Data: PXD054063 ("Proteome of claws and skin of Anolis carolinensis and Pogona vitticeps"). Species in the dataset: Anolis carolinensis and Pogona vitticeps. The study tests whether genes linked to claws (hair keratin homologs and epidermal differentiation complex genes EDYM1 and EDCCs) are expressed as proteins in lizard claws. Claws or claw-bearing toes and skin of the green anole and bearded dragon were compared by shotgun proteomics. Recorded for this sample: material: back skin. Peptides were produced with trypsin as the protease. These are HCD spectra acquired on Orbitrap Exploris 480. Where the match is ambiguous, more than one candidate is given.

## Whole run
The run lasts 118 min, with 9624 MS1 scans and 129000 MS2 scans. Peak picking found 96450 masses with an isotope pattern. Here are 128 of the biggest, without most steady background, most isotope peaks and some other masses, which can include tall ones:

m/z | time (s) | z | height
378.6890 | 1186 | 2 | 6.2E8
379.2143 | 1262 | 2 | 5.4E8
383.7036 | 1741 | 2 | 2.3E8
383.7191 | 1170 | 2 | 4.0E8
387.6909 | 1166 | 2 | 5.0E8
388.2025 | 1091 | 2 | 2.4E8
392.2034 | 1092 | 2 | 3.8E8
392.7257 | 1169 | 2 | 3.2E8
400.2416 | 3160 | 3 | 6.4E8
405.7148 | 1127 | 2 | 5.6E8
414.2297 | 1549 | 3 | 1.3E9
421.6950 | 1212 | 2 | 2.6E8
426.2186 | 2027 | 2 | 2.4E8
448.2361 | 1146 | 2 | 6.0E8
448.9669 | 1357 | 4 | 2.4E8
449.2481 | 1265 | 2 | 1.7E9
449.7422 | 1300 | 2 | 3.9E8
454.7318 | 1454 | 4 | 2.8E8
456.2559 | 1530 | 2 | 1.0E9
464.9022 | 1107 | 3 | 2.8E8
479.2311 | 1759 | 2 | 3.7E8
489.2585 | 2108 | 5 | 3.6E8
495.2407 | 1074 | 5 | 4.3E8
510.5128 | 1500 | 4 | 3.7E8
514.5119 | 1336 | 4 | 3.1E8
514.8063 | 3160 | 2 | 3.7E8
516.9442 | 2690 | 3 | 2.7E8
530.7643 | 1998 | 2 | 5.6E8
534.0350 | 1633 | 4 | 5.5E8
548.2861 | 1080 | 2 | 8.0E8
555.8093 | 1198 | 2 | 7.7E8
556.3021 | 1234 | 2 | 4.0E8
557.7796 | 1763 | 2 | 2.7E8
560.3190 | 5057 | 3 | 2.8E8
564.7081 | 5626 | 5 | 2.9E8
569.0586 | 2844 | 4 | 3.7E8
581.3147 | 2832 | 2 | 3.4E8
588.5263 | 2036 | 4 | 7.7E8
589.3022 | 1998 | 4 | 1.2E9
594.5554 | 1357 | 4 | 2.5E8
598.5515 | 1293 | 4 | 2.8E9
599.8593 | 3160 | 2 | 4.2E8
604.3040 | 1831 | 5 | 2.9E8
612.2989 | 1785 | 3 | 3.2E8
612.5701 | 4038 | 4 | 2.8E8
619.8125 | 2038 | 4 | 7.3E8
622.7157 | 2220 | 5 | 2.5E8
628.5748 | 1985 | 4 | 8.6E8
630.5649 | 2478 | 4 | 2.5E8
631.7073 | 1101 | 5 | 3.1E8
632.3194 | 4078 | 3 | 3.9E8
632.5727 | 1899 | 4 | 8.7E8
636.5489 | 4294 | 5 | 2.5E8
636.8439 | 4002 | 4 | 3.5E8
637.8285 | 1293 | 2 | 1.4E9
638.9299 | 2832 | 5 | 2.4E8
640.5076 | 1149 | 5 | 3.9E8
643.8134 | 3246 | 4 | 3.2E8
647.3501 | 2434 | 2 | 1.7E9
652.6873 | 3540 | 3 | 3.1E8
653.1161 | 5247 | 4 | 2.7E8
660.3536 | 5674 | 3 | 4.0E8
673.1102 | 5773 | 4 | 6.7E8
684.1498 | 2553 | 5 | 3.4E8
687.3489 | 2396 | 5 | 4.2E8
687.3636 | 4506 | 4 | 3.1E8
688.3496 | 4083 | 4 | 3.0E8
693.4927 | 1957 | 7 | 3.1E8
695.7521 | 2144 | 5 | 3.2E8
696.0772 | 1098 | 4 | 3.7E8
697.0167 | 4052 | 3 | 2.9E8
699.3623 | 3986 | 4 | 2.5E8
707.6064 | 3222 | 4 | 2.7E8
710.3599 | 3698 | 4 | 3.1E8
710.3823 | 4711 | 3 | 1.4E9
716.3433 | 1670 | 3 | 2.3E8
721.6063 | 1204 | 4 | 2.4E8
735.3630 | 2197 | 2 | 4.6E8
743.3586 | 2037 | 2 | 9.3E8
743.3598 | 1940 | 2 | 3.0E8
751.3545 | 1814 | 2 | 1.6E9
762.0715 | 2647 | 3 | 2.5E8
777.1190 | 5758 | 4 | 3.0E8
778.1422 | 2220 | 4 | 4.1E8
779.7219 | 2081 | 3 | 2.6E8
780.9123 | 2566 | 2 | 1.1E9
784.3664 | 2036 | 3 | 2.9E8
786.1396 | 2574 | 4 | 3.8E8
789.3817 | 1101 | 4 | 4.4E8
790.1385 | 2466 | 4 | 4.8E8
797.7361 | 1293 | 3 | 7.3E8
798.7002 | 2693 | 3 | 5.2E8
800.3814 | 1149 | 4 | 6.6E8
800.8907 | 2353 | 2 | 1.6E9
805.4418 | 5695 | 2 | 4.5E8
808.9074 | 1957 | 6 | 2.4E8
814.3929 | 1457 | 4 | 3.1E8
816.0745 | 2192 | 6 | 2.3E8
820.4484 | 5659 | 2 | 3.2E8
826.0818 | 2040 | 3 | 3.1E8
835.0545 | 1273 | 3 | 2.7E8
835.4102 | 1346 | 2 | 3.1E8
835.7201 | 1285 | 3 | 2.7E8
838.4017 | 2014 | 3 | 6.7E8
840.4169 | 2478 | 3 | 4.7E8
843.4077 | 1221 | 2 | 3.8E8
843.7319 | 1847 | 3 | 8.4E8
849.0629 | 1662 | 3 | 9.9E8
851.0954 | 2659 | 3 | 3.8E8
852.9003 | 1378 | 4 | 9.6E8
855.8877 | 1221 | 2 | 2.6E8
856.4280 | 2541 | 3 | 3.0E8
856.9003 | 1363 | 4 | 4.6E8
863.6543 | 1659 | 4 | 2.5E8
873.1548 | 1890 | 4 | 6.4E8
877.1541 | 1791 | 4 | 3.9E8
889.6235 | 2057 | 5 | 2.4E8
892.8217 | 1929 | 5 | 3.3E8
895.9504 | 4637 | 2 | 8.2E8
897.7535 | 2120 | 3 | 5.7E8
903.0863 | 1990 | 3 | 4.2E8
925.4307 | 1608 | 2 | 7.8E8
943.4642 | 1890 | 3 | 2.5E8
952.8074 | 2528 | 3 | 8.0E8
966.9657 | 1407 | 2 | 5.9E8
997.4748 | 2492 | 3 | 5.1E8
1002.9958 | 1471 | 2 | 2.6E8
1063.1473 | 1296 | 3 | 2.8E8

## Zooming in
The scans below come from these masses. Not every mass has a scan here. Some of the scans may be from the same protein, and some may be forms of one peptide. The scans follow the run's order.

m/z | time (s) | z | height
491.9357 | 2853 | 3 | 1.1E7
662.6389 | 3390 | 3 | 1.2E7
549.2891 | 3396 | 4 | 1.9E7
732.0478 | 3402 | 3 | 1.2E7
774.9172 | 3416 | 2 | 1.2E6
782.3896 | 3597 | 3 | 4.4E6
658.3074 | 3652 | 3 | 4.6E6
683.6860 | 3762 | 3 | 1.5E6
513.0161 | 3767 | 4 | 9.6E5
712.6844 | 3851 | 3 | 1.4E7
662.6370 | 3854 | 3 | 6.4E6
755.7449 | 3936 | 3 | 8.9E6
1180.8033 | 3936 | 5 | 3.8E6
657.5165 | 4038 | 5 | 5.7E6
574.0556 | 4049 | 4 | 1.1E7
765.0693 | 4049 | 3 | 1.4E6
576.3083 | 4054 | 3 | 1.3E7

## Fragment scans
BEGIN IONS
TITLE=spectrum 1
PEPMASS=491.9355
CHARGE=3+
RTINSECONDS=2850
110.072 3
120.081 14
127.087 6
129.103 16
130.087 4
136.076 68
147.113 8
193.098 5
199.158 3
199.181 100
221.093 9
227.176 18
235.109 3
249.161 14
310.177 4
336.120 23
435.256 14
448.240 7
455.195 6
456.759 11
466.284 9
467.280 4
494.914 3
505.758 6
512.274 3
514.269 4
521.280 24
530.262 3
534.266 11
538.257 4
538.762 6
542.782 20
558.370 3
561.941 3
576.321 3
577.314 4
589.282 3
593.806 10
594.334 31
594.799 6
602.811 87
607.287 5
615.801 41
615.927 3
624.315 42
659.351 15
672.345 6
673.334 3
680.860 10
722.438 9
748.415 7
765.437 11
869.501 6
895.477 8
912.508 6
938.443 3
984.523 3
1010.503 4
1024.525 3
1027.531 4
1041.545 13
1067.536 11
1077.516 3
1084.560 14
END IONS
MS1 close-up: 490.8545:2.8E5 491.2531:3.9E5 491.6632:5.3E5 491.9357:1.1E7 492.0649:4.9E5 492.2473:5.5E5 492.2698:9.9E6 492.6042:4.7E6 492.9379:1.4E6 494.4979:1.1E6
Peak labels:
  147.113 y1
  310.177 y2
  466.284 y3
  594.334 y4
  765.437 y5
  912.508 y6
  456.759 y6++
  1027.531 y7
  514.269 y7++
  1084.560 y8
  542.782 y8++
  624.315 y9++
  680.860 y10++
  227.176 b2
  129.103 y1-H2O
  130.087 y1-NH3
  577.314 y4-NH3
  748.415 y5-NH3
  895.477 y6-NH3
  448.240 y6-NH3++
  1010.503 y7-NH3
  505.758 y7-NH3++
  1067.536 y8-NH3
  534.266 y8-NH3++
  615.801 y9-NH3++
  672.345 y10-NH3++
  199.181 a2
  193.098 int. YG-CO
  221.093 int. YG
  336.120 int. YGD
  120.081 imm. F
  136.076 imm. Y
Peptide matches:
1. IIYGDFK[Carbamyl]QRYK, 90%
From: a variant or close relative of Myosin-4-like (LOC110075058, A0ABM5FMB9)

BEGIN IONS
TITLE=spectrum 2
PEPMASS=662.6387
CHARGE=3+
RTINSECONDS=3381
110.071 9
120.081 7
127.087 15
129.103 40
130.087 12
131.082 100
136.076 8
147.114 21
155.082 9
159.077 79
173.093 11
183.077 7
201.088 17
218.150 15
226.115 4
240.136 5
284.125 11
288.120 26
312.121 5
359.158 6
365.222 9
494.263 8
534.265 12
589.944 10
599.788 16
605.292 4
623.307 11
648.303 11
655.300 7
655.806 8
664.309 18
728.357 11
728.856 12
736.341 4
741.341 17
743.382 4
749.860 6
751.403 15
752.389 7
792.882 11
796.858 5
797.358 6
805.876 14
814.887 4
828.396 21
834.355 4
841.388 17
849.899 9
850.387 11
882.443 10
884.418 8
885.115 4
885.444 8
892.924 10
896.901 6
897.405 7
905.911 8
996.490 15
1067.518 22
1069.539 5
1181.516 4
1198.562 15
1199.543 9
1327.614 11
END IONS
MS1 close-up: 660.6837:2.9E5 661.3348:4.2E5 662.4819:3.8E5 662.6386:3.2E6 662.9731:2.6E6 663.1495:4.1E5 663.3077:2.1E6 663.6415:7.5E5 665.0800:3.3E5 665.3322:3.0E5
Peak labels:
  147.114 y1
  218.150 y2
  365.222 y3
  494.263 y4
  623.307 y5
  751.403 y6
  882.443 y7
  996.490 y8
  1067.518 y9
  534.265 y9++
  1198.562 y10
  599.788 y10++
  1327.614 y11
  664.309 y11++
  749.860 y12++
  849.899 y14++
  159.077 b2
  288.120 b3
  359.158 b4
  129.103 y1-H2O
  130.087 y1-NH3
  605.292 y5-H2O
  655.300 y11-H2O++
  741.341 y12-NH3++
  841.388 y14-NH3++
  905.911 y15-NH3++
  131.082 a2
  173.093 int. AE-CO
  183.077 int. AE-H2O
  201.088 int. AE
  120.081 imm. F
  655.806 y11-H2O++ iso1
Peptide matches:
1. SAEAEK[Carbamyl]EMANMKEEFAK, 90%
From: a variant or close relative of Myosin-4-like (LOC110075058, A0ABM5FMB9)

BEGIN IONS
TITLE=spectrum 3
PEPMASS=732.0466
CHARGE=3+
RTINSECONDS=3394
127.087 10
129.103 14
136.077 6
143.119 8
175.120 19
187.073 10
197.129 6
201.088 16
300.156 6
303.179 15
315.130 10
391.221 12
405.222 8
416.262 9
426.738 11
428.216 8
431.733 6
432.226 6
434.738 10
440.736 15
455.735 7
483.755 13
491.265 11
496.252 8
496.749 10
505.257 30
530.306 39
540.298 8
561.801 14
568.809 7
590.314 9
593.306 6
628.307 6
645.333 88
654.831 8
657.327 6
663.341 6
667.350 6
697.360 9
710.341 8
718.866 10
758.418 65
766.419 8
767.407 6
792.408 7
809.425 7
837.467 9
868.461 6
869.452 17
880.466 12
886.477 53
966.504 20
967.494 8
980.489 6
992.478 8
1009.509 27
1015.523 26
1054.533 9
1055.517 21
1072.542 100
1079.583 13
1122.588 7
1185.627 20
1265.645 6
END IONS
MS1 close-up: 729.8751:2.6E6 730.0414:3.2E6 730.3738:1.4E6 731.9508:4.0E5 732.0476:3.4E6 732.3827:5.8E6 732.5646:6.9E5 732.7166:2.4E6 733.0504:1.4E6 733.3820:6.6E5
Peak labels: -
Peptide matches: no reliable match

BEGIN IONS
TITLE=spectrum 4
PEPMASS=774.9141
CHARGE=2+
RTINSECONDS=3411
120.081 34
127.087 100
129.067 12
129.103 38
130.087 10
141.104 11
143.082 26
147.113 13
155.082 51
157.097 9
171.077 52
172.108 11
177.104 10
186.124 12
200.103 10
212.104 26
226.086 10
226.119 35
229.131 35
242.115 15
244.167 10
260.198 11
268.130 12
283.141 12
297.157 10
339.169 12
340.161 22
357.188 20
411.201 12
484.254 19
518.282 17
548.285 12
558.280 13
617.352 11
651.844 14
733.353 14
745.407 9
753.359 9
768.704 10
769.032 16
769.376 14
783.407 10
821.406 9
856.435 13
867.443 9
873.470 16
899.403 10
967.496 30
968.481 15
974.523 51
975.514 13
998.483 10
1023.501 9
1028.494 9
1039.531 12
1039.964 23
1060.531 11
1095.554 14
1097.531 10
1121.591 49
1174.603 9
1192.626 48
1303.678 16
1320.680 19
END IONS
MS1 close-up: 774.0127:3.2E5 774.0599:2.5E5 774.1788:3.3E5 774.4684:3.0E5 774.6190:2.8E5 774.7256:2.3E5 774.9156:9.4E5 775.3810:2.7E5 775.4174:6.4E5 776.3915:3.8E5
Peak labels:
  147.113 y1
  260.198 y2
  518.282 y4
  617.352 y5
  745.407 y6
  873.470 y7
  974.523 y8
  1121.591 y9
  1192.626 y10
  1320.680 y11
  229.131 b2
  357.188 b3
  129.103 y1-H2O
  130.087 y1-NH3
  856.435 y7-NH3
  1174.603 y10-H2O
  651.844 y11-H2O++
  212.104 b2-NH3
  340.161 b3-NH3
  411.201 b4-NH3
  120.081 imm. F
Peptide matches:
1. GK[Carbamyl]QAFTQQVEELK, 90%
From: a variant or close relative of Myosin-4-like (LOC110075058, A0ABM5FMB9)

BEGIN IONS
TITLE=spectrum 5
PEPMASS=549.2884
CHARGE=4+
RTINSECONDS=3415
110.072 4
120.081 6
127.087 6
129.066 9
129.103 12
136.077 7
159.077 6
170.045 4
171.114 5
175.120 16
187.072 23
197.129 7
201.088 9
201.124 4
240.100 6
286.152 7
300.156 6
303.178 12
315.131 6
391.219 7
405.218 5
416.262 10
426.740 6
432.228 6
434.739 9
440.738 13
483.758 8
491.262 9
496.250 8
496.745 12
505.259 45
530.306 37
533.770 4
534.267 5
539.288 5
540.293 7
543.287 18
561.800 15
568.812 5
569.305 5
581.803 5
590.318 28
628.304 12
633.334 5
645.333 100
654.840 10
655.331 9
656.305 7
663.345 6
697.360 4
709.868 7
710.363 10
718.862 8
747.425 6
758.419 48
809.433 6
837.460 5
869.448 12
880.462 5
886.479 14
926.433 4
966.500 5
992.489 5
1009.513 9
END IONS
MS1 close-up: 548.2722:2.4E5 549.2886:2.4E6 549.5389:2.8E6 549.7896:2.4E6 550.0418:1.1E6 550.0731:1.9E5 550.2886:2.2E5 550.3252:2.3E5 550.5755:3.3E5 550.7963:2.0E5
Peak labels:
  175.120 y1
  303.178 y2
  416.262 y3
  530.306 y4
  645.333 y5
  758.419 y6
  886.479 y7
  710.363 b6
  809.433 b7
  405.218 b7++
  880.462 b8
  440.738 b8++
  1009.513 b9
  505.259 b9++
  561.800 b10++
  590.318 b11++
  654.840 b12++
  718.862 b13++
  286.152 y2-NH3
  628.304 y5-NH3
  869.448 y7-NH3
  434.739 y7-H2O++
  432.228 b8-NH3++
  992.489 b9-NH3
  496.250 b9-H2O++
  496.745 b9-NH3++
  581.803 b11-NH3++
  709.868 b13-H2O++
  159.077 int. AD-CO
  171.114 int. VA
  187.072 int. AD
  201.088 int. AE
  300.156 int. VAE
  315.131 int. GEQ
  110.072 imm. H
Peptide matches:
1. KK[Carbamyl]HADSVAELGEQIDNLQR, 70%
2. K[Carbamyl]KHADSVAELGEQIDNLQR, 10%
3. [Carbamyl]-KKHADSVAELGEQIDNLQR, 5%
4. something unlisted, 15%
Same sequence; the site is what is uncertain.
From: a variant or close relative of Myosin-4-like (LOC110075058, A0ABM5FMB9)

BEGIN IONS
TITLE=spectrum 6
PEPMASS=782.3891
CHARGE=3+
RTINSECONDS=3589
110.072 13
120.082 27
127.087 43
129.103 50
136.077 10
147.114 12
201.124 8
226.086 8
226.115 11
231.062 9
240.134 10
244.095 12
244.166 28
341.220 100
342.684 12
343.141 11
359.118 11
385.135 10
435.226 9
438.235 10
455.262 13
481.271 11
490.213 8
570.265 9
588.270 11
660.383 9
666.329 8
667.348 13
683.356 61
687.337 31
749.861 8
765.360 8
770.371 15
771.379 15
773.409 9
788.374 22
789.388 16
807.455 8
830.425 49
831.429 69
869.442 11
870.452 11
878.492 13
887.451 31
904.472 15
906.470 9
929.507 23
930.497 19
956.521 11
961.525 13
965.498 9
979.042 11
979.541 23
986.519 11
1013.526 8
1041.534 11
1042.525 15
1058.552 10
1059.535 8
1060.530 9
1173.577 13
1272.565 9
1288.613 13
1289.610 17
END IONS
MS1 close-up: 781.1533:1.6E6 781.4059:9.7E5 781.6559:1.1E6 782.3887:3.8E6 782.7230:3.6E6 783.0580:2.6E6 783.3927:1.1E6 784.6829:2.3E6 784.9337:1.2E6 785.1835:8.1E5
Peak labels:
  147.114 y1
  244.166 y2
  341.220 y3
  455.262 y4
  683.356 y6
  830.425 y7
  929.507 y8
  588.270 b6
  687.337 b7
  788.374 b8
  887.451 b9
  1058.552 b10
  1173.577 b11
  1288.613 b12
  129.103 y1-H2O
  438.235 y4-NH3
  666.329 y6-NH3
  870.452 y15-H2O++
  240.134 b2-H2O
  770.371 b8-H2O
  869.442 b9-H2O
  435.226 b9-H2O++
  1041.534 b10-NH3
  749.861 b14-NH3++
  201.124 int. TV
  231.062 int. DD
  244.095 int. DQ
  359.118 int. DDQ
  490.213 int. FPMN
  120.082 imm. F
  771.379 b8-H2O iso1
  1289.610 b12 iso1
Peptide matches:
1. KEGGDTVTVK[Carbamyl]DDQVFPMNPPK, 90%
From: a variant or close relative of Myosin-4-like (LOC110075058, A0ABM5FMB9)

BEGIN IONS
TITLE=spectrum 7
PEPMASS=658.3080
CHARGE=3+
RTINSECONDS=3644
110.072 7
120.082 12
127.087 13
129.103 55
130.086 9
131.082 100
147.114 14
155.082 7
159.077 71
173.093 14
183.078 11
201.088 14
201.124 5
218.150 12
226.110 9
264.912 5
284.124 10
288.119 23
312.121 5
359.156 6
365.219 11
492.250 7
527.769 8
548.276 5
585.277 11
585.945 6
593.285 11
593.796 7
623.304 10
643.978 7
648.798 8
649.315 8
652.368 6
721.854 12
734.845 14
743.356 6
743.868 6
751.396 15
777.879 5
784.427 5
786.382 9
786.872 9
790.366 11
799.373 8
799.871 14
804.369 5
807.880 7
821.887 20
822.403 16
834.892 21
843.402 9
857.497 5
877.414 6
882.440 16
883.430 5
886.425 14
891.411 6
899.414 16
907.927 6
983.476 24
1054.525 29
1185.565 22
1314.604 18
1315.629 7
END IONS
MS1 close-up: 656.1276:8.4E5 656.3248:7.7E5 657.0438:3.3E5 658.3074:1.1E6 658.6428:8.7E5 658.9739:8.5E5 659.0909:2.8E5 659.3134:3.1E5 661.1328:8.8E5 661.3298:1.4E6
Peak labels:
  147.114 y1
  218.150 y2
  365.219 y3
  623.304 y5
  751.396 y6
  882.440 y7
  983.476 y8
  492.250 y8++
  1054.525 y9
  527.769 y9++
  1185.565 y10
  593.285 y10++
  1314.604 y11
  743.356 y12++
  807.880 y13++
  843.402 y14++
  907.927 y15++
  159.077 b2
  288.119 b3
  359.156 b4
  129.103 y1-H2O
  130.086 y1-NH3
  201.124 y2-NH3
  648.798 y11-H2O++
  734.845 y12-NH3++
  799.373 y13-NH3++
  834.892 y14-NH3++
  899.414 y15-NH3++
  131.082 a2
  155.082 int. AT-H2O
  173.093 int. AT
  183.078 int. AE-H2O
  201.088 int. AE
  120.082 imm. F
  799.871 y13-NH3++ iso1
Peptide matches:
1. SAEAEK[Carbamyl]EMATMKEEFAK, 90%
From: a variant or close relative of Myosin-4-like (LOC110075058, A0ABM5FMB9)

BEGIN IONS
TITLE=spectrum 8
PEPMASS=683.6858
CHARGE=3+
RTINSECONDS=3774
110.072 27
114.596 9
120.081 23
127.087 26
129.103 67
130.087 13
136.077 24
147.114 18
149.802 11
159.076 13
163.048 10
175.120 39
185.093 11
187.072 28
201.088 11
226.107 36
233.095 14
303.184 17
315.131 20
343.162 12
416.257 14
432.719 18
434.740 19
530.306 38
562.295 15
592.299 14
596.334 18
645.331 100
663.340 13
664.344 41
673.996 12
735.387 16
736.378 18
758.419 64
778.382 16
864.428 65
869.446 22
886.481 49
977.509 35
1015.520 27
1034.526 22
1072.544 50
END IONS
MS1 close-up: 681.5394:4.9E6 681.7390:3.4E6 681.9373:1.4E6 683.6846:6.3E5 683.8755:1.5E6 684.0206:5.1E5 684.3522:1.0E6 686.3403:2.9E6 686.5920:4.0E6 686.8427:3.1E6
Peak labels:
  175.120 y1
  416.257 y3
  530.306 y4
  645.331 y5
  758.419 y6
  886.481 y7
  1015.520 y8
  1072.544 y9
  664.344 b6
  735.387 b7
  864.428 b8
  432.719 b8++
  977.509 b9
  1034.526 b10
  869.446 y7-NH3
  434.740 y7-H2O++
  159.076 int. AD-CO
  187.072 int. AD
  201.088 int. AE
  315.131 int. GEQ
  343.162 int. IDN
  110.072 imm. H
Peptide matches:
1. [Delta:H(2)C(2)]-KHADSVAELGEQIDNLQR, 50%
2. something unlisted, 50%
From: a variant or close relative of Myosin-4-like (LOC110075058, A0ABM5FMB9), if the peptide is right

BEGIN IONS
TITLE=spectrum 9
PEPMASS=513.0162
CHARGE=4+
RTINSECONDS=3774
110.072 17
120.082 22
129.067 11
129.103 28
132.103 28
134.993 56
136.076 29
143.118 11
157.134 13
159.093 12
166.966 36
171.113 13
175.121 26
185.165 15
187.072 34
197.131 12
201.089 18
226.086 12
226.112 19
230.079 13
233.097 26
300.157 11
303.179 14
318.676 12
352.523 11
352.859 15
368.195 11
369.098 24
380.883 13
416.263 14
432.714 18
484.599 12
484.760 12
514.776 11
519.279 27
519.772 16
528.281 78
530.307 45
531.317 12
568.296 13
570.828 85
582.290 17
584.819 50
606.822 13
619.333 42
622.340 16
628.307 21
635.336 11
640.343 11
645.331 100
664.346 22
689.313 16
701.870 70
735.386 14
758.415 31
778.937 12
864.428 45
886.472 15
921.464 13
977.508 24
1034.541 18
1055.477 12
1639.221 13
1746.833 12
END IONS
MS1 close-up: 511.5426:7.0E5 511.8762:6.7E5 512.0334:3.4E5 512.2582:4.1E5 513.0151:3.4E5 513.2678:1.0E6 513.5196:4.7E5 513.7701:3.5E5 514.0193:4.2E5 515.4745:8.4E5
Peak labels: -
Peptide matches: none found

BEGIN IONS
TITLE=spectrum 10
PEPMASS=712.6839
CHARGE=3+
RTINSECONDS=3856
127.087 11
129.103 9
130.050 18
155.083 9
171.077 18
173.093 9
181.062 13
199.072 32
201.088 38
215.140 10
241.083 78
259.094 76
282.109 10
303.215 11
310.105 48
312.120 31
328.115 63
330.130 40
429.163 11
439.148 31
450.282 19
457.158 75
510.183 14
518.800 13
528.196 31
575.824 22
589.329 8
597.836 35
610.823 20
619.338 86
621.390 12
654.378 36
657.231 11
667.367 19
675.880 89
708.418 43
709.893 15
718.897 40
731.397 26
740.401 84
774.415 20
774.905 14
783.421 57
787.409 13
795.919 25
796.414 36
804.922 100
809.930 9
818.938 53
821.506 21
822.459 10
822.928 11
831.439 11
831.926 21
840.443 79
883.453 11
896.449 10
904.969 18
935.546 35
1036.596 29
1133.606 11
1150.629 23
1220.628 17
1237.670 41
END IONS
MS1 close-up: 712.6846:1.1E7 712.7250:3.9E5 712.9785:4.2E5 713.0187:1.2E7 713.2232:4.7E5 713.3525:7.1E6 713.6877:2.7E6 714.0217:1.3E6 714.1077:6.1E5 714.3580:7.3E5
Peak labels:
  303.215 y2
  450.282 y3
  621.390 y4
  667.367 y11++
  796.414 y13++
  129.103 y1-H2O
  787.409 y13-H2O++
  312.120 b3-NH3
  528.196 b5-NH3
  657.231 b6-NH3
Peptide matches:
1. QAEESEEQANTNLAK[Carbamyl]FRK, 35%
2. something unlisted, 65%
From: a variant or close relative of Myosin-4-like (LOC110075058, A0ABM5FMB9), if the peptide is right

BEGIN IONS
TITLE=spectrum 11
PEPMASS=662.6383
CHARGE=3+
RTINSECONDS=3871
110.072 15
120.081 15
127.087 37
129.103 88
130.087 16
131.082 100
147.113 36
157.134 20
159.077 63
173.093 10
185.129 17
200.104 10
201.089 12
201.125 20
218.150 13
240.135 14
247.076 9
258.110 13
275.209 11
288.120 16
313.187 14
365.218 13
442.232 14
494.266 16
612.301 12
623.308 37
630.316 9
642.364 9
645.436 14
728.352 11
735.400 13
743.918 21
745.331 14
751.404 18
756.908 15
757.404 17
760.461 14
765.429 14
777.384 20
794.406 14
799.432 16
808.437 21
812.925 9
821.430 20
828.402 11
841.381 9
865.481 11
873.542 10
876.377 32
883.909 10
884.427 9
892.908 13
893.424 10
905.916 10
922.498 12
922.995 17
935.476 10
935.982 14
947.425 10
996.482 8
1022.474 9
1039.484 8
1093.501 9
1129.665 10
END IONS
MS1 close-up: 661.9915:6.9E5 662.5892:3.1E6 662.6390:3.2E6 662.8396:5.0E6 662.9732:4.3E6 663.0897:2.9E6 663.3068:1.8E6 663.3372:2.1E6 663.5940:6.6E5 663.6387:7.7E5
Same precursor as scan 2, but 8 min later. A modification may sit on another residue here, which would move the fragments between the two sites. The peaks in common include that scan's b2, b3, y1, y2, y3, y4 and y5.
Peak labels:
  147.113 y1
  218.150 y2
  365.218 y3
  494.266 y4
  623.308 y5
  794.406 y6
  1039.484 y8
  159.077 b2
  288.120 b3
  745.331 b7
  876.377 b8
  947.425 b9
  129.103 y1-H2O
  130.087 y1-NH3
  201.125 y2-NH3
  777.384 y6-NH3
  1022.474 y8-NH3
  1093.501 y9-NH3
  841.381 y14-NH3++
  905.916 y15-NH3++
  131.082 a2
  173.093 int. AE-CO
  201.089 int. AE
  120.081 imm. F
Peptide matches:
1. SAEAEKEMANMK[Carbamyl]EEFAK, 90%
From: a variant or close relative of Myosin-4-like (LOC110075058, A0ABM5FMB9)

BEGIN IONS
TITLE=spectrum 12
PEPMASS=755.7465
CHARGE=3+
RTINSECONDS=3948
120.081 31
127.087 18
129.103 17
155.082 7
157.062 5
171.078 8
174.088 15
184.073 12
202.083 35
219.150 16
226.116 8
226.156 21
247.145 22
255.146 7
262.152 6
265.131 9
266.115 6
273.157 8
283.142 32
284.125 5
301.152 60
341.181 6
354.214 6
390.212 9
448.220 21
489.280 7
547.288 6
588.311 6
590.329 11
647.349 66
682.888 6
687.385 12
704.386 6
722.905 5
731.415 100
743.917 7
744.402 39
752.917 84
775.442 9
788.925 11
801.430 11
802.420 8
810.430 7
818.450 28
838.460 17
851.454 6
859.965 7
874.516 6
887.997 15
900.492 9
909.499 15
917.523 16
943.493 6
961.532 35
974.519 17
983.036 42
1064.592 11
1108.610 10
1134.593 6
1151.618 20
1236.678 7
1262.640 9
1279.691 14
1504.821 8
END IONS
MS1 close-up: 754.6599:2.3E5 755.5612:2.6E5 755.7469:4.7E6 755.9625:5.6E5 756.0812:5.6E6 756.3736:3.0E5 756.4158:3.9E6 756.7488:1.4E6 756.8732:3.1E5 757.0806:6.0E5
Peak labels:
  262.152 y2
  390.212 y3
  489.280 y4
  590.329 y5
  647.349 y6
  818.450 y7
  917.523 y8
  1064.592 y9
  1151.618 y10
  1279.691 y11
  704.386 y12++
  1504.821 y13
  752.917 y13++
  810.430 y14++
  859.965 y15++
  909.499 y16++
  983.036 y17++
  202.083 b2
  301.152 b3
  448.220 b4
  547.288 b5
  801.430 y7-NH3
  900.492 y8-NH3
  1134.593 y10-NH3
  1262.640 y11-NH3
  743.917 y13-H2O++
  744.402 y13-NH3++
  851.454 y15-NH3++
  974.519 y17-NH3++
  184.073 b2-H2O
  283.142 b3-H2O
  284.125 b3-NH3
  174.088 a2
  273.157 a3
  219.150 int. VF-CO
  226.156 int. PK
  247.145 int. VF
  341.181 int. DPK
  354.214 int. PKQ
  588.311 int. PKQSF
  687.385 int. PKQSFV
  120.081 imm. F
Peptide matches:
1. NSVFVVDPKQSFVK[Carbamyl]GTVQSR, 90%
From: a variant or close relative of Myosin-4-like (LOC110075058, A0ABM5FMB9)

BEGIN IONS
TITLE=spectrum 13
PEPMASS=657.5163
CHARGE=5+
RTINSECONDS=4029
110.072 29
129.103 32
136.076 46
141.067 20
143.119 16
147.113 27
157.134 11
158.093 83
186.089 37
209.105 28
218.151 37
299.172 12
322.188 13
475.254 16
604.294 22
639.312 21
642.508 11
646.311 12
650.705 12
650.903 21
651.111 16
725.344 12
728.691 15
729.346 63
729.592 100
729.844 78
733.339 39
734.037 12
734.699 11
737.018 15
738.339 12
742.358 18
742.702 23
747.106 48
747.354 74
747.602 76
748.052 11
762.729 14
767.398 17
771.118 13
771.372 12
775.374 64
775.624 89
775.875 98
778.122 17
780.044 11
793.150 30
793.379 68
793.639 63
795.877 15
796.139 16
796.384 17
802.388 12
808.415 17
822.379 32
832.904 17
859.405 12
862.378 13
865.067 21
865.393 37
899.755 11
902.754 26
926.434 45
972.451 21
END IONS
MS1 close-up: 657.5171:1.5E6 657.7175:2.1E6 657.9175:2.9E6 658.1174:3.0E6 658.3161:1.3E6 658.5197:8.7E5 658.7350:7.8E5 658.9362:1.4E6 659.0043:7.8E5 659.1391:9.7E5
Peak labels:
  147.113 y1
  218.151 y2
  475.254 y4
  604.294 y5
  733.339 y6
  862.378 y7
  832.904 y13++
  822.379 y20+++
  865.067 y21+++
  902.754 y22+++
  926.434 y23+++
  186.089 b2
  299.172 b3
  129.103 y1-H2O
  158.093 a2
  322.188 int. LAH
  110.072 imm. H
  136.076 imm. Y
Peptide matches:
1. NALAHALQSSRHDCDLLREQYEEEQEAK, 90%
From: a variant or close relative of Myosin-4-like (LOC110075058, A0ABM5FMB9)

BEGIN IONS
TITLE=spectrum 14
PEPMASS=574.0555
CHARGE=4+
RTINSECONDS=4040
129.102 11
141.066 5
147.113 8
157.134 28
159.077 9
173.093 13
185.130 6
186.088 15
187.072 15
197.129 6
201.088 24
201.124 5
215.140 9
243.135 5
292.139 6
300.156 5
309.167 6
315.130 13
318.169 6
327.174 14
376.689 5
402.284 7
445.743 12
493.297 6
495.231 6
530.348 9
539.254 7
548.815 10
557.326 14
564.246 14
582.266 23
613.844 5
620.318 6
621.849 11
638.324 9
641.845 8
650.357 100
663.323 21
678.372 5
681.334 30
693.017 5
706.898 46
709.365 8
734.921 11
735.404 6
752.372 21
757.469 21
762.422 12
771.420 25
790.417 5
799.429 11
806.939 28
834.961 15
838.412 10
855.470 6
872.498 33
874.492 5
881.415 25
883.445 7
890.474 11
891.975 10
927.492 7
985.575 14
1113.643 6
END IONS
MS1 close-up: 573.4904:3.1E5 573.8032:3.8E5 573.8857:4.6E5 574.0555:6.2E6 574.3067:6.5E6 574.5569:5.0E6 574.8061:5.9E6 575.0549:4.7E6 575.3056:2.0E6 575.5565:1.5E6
Peak labels:
  147.113 y1
  402.284 y3
  530.348 y4
  757.469 y6
  872.498 y7
  985.575 y8
  493.297 y8++
  1113.643 y9
  557.326 y9++
  621.849 y10++
  650.357 y11++
  706.898 y12++
  771.420 y13++
  806.939 y14++
  309.167 b2
  495.231 b4
  582.266 b5
  681.334 b6
  752.372 b7
  376.689 b7++
  881.415 b8
  129.102 y1-H2O
  855.470 y7-NH3
  548.815 y9-NH3++
  641.845 y11-NH3++
  762.422 y13-H2O++
  292.139 b2-NH3
  663.323 b6-H2O
  159.077 int. AD-CO
  173.093 int. AE-CO
  187.072 int. AD
  201.088 int. AE
  215.140 int. EL-CO
  243.135 int. EL
  300.156 int. VAE
  315.130 int. GEQ
Peptide matches:
1. K[Carbamyl]HADSVAELGEQIDNLQRVK, 90%
From: a variant or close relative of Myosin-4-like (LOC110075058, A0ABM5FMB9)

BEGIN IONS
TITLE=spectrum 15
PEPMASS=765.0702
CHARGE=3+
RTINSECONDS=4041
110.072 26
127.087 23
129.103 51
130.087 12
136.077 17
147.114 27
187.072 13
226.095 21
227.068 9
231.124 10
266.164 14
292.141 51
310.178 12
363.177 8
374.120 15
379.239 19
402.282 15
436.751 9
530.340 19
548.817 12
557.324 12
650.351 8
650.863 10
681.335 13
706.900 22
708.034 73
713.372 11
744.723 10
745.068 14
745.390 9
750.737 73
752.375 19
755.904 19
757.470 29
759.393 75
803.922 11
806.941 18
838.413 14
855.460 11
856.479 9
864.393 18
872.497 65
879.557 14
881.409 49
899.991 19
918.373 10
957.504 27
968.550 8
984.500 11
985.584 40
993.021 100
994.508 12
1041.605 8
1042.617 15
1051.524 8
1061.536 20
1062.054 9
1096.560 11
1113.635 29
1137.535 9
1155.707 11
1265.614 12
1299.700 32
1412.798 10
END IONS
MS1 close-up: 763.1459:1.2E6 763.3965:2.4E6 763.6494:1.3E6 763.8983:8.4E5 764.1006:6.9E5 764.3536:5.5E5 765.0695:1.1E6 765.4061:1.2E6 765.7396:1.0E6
The same neutral mass as scan 14, at another charge and at about the same time. Shared peaks include that scan's y6, y7, y8, y9, y9++, y11++, y12++ and y14++.
Peak labels:
  147.114 y1
  402.282 y3
  530.340 y4
  757.470 y6
  379.239 y6++
  872.497 y7
  436.751 y7++
  985.584 y8
  1113.635 y9
  557.324 y9++
  1299.700 y11
  650.351 y11++
  1412.798 y12
  706.900 y12++
  806.941 y14++
  856.479 y15++
  899.991 y16++
  957.504 y17++
  993.021 y18++
  1061.536 y19++
  708.034 y19+++
  681.335 b6
  752.375 b7
  881.409 b8
  994.508 b9
  1051.524 b10
  129.103 y1-H2O
  130.087 y1-NH3
  855.460 y7-NH3
  968.550 y8-NH3
  548.817 y9-NH3++
  984.500 y18-NH3++
  292.141 b2-NH3
  363.177 b3-NH3
  864.393 b8-NH3
  759.393 prec-NH3+++
  187.072 int. AD
  110.072 imm. H
Peptide matches:
1. K[Carbamyl]HADSVAELGEQIDNLQRVK, 80%
2. [Carbamyl]-KHADSVAELGEQIDNLQRVK, 5%
Same sequence; the site is what is uncertain.
From: a variant or close relative of Myosin-4-like (LOC110075058, A0ABM5FMB9)

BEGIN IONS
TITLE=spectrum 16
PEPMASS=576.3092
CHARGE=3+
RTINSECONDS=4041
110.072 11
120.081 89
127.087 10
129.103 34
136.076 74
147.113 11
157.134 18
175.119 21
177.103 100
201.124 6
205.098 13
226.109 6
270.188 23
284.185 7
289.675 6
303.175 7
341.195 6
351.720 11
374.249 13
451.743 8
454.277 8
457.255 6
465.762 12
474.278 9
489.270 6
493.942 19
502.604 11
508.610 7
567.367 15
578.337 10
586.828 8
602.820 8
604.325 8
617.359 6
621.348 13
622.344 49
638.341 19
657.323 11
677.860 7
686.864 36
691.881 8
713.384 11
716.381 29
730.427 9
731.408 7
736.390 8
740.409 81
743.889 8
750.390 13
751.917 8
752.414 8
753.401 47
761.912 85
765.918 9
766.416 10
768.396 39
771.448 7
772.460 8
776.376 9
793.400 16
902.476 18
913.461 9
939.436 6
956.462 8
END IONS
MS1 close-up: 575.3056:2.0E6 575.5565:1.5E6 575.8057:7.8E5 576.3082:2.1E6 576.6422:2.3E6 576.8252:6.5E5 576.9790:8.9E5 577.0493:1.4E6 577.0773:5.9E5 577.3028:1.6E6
Peak labels:
  175.119 y1
  303.175 y2
  474.278 y3
  621.348 y4
  793.400 y6
  956.462 y7
  713.384 y11++
  761.912 y12++
  205.098 b2
  771.448 b7
  457.255 y3-NH3
  604.325 y4-NH3
  776.376 y6-NH3
  939.436 y7-NH3
  753.401 y12-NH3++
  177.103 a2
  341.195 int. PSR
  454.277 int. PSRI
  730.427 int. PSRIIY
  120.081 imm. F
  136.076 imm. Y
Peptide matches:
1. GFPSRIIYGDFK[Carbamyl]QR, 90%
From: a variant or close relative of Myosin-4-like (LOC110075058, A0ABM5FMB9)

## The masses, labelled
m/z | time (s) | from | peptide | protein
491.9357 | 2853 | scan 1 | IIYGDFK[Carbamyl]QRYK | a variant or close relative of Myosin-4-like (A0ABM5FMB9)
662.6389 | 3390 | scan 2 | SAEAEK[Carbamyl]EMANMKEEFAK | a variant or close relative of Myosin-4-like (A0ABM5FMB9)
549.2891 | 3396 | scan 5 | KK[Carbamyl]HADSVAELGEQIDNLQR (site uncertain) | a variant or close relative of Myosin-4-like (A0ABM5FMB9)
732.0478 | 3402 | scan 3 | unlabelled | -
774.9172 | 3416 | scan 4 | GK[Carbamyl]QAFTQQVEELK | a variant or close relative of Myosin-4-like (A0ABM5FMB9)
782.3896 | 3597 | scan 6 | KEGGDTVTVK[Carbamyl]DDQVFPMNPPK | a variant or close relative of Myosin-4-like (A0ABM5FMB9)
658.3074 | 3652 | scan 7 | SAEAEK[Carbamyl]EMATMKEEFAK | a variant or close relative of Myosin-4-like (A0ABM5FMB9)
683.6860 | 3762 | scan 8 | [Delta:H(2)C(2)]-KHADSVAELGEQIDNLQR (only a guess) | a variant or close relative of Myosin-4-like (A0ABM5FMB9), if the peptide is right
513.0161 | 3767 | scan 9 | unlabelled | -
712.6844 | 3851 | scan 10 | QAEESEEQANTNLAK[Carbamyl]FRK (only a guess) | a variant or close relative of Myosin-4-like (A0ABM5FMB9), if the peptide is right
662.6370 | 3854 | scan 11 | SAEAEKEMANMK[Carbamyl]EEFAK | a variant or close relative of Myosin-4-like (A0ABM5FMB9)
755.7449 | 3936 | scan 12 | NSVFVVDPKQSFVK[Carbamyl]GTVQSR | a variant or close relative of Myosin-4-like (A0ABM5FMB9)
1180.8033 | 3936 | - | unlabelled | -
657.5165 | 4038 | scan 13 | NALAHALQSSRHDCDLLREQYEEEQEAK | a variant or close relative of Myosin-4-like (A0ABM5FMB9)
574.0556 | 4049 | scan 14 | K[Carbamyl]HADSVAELGEQIDNLQRVK | a variant or close relative of Myosin-4-like (A0ABM5FMB9)
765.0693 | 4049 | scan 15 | K[Carbamyl]HADSVAELGEQIDNLQRVK (site uncertain) | a variant or close relative of Myosin-4-like (A0ABM5FMB9)
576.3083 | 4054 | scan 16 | GFPSRIIYGDFK[Carbamyl]QR | a variant or close relative of Myosin-4-like (A0ABM5FMB9)

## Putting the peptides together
- Scans 1, 2, 4, 5, 6, 7, 11, 12, 13, 14, 15 and 16: 10 peptides of Myosin-4-like (LOC110075058, A0ABM5FMB9) or of its close relatives. Scans 8 and 10 may belong here too.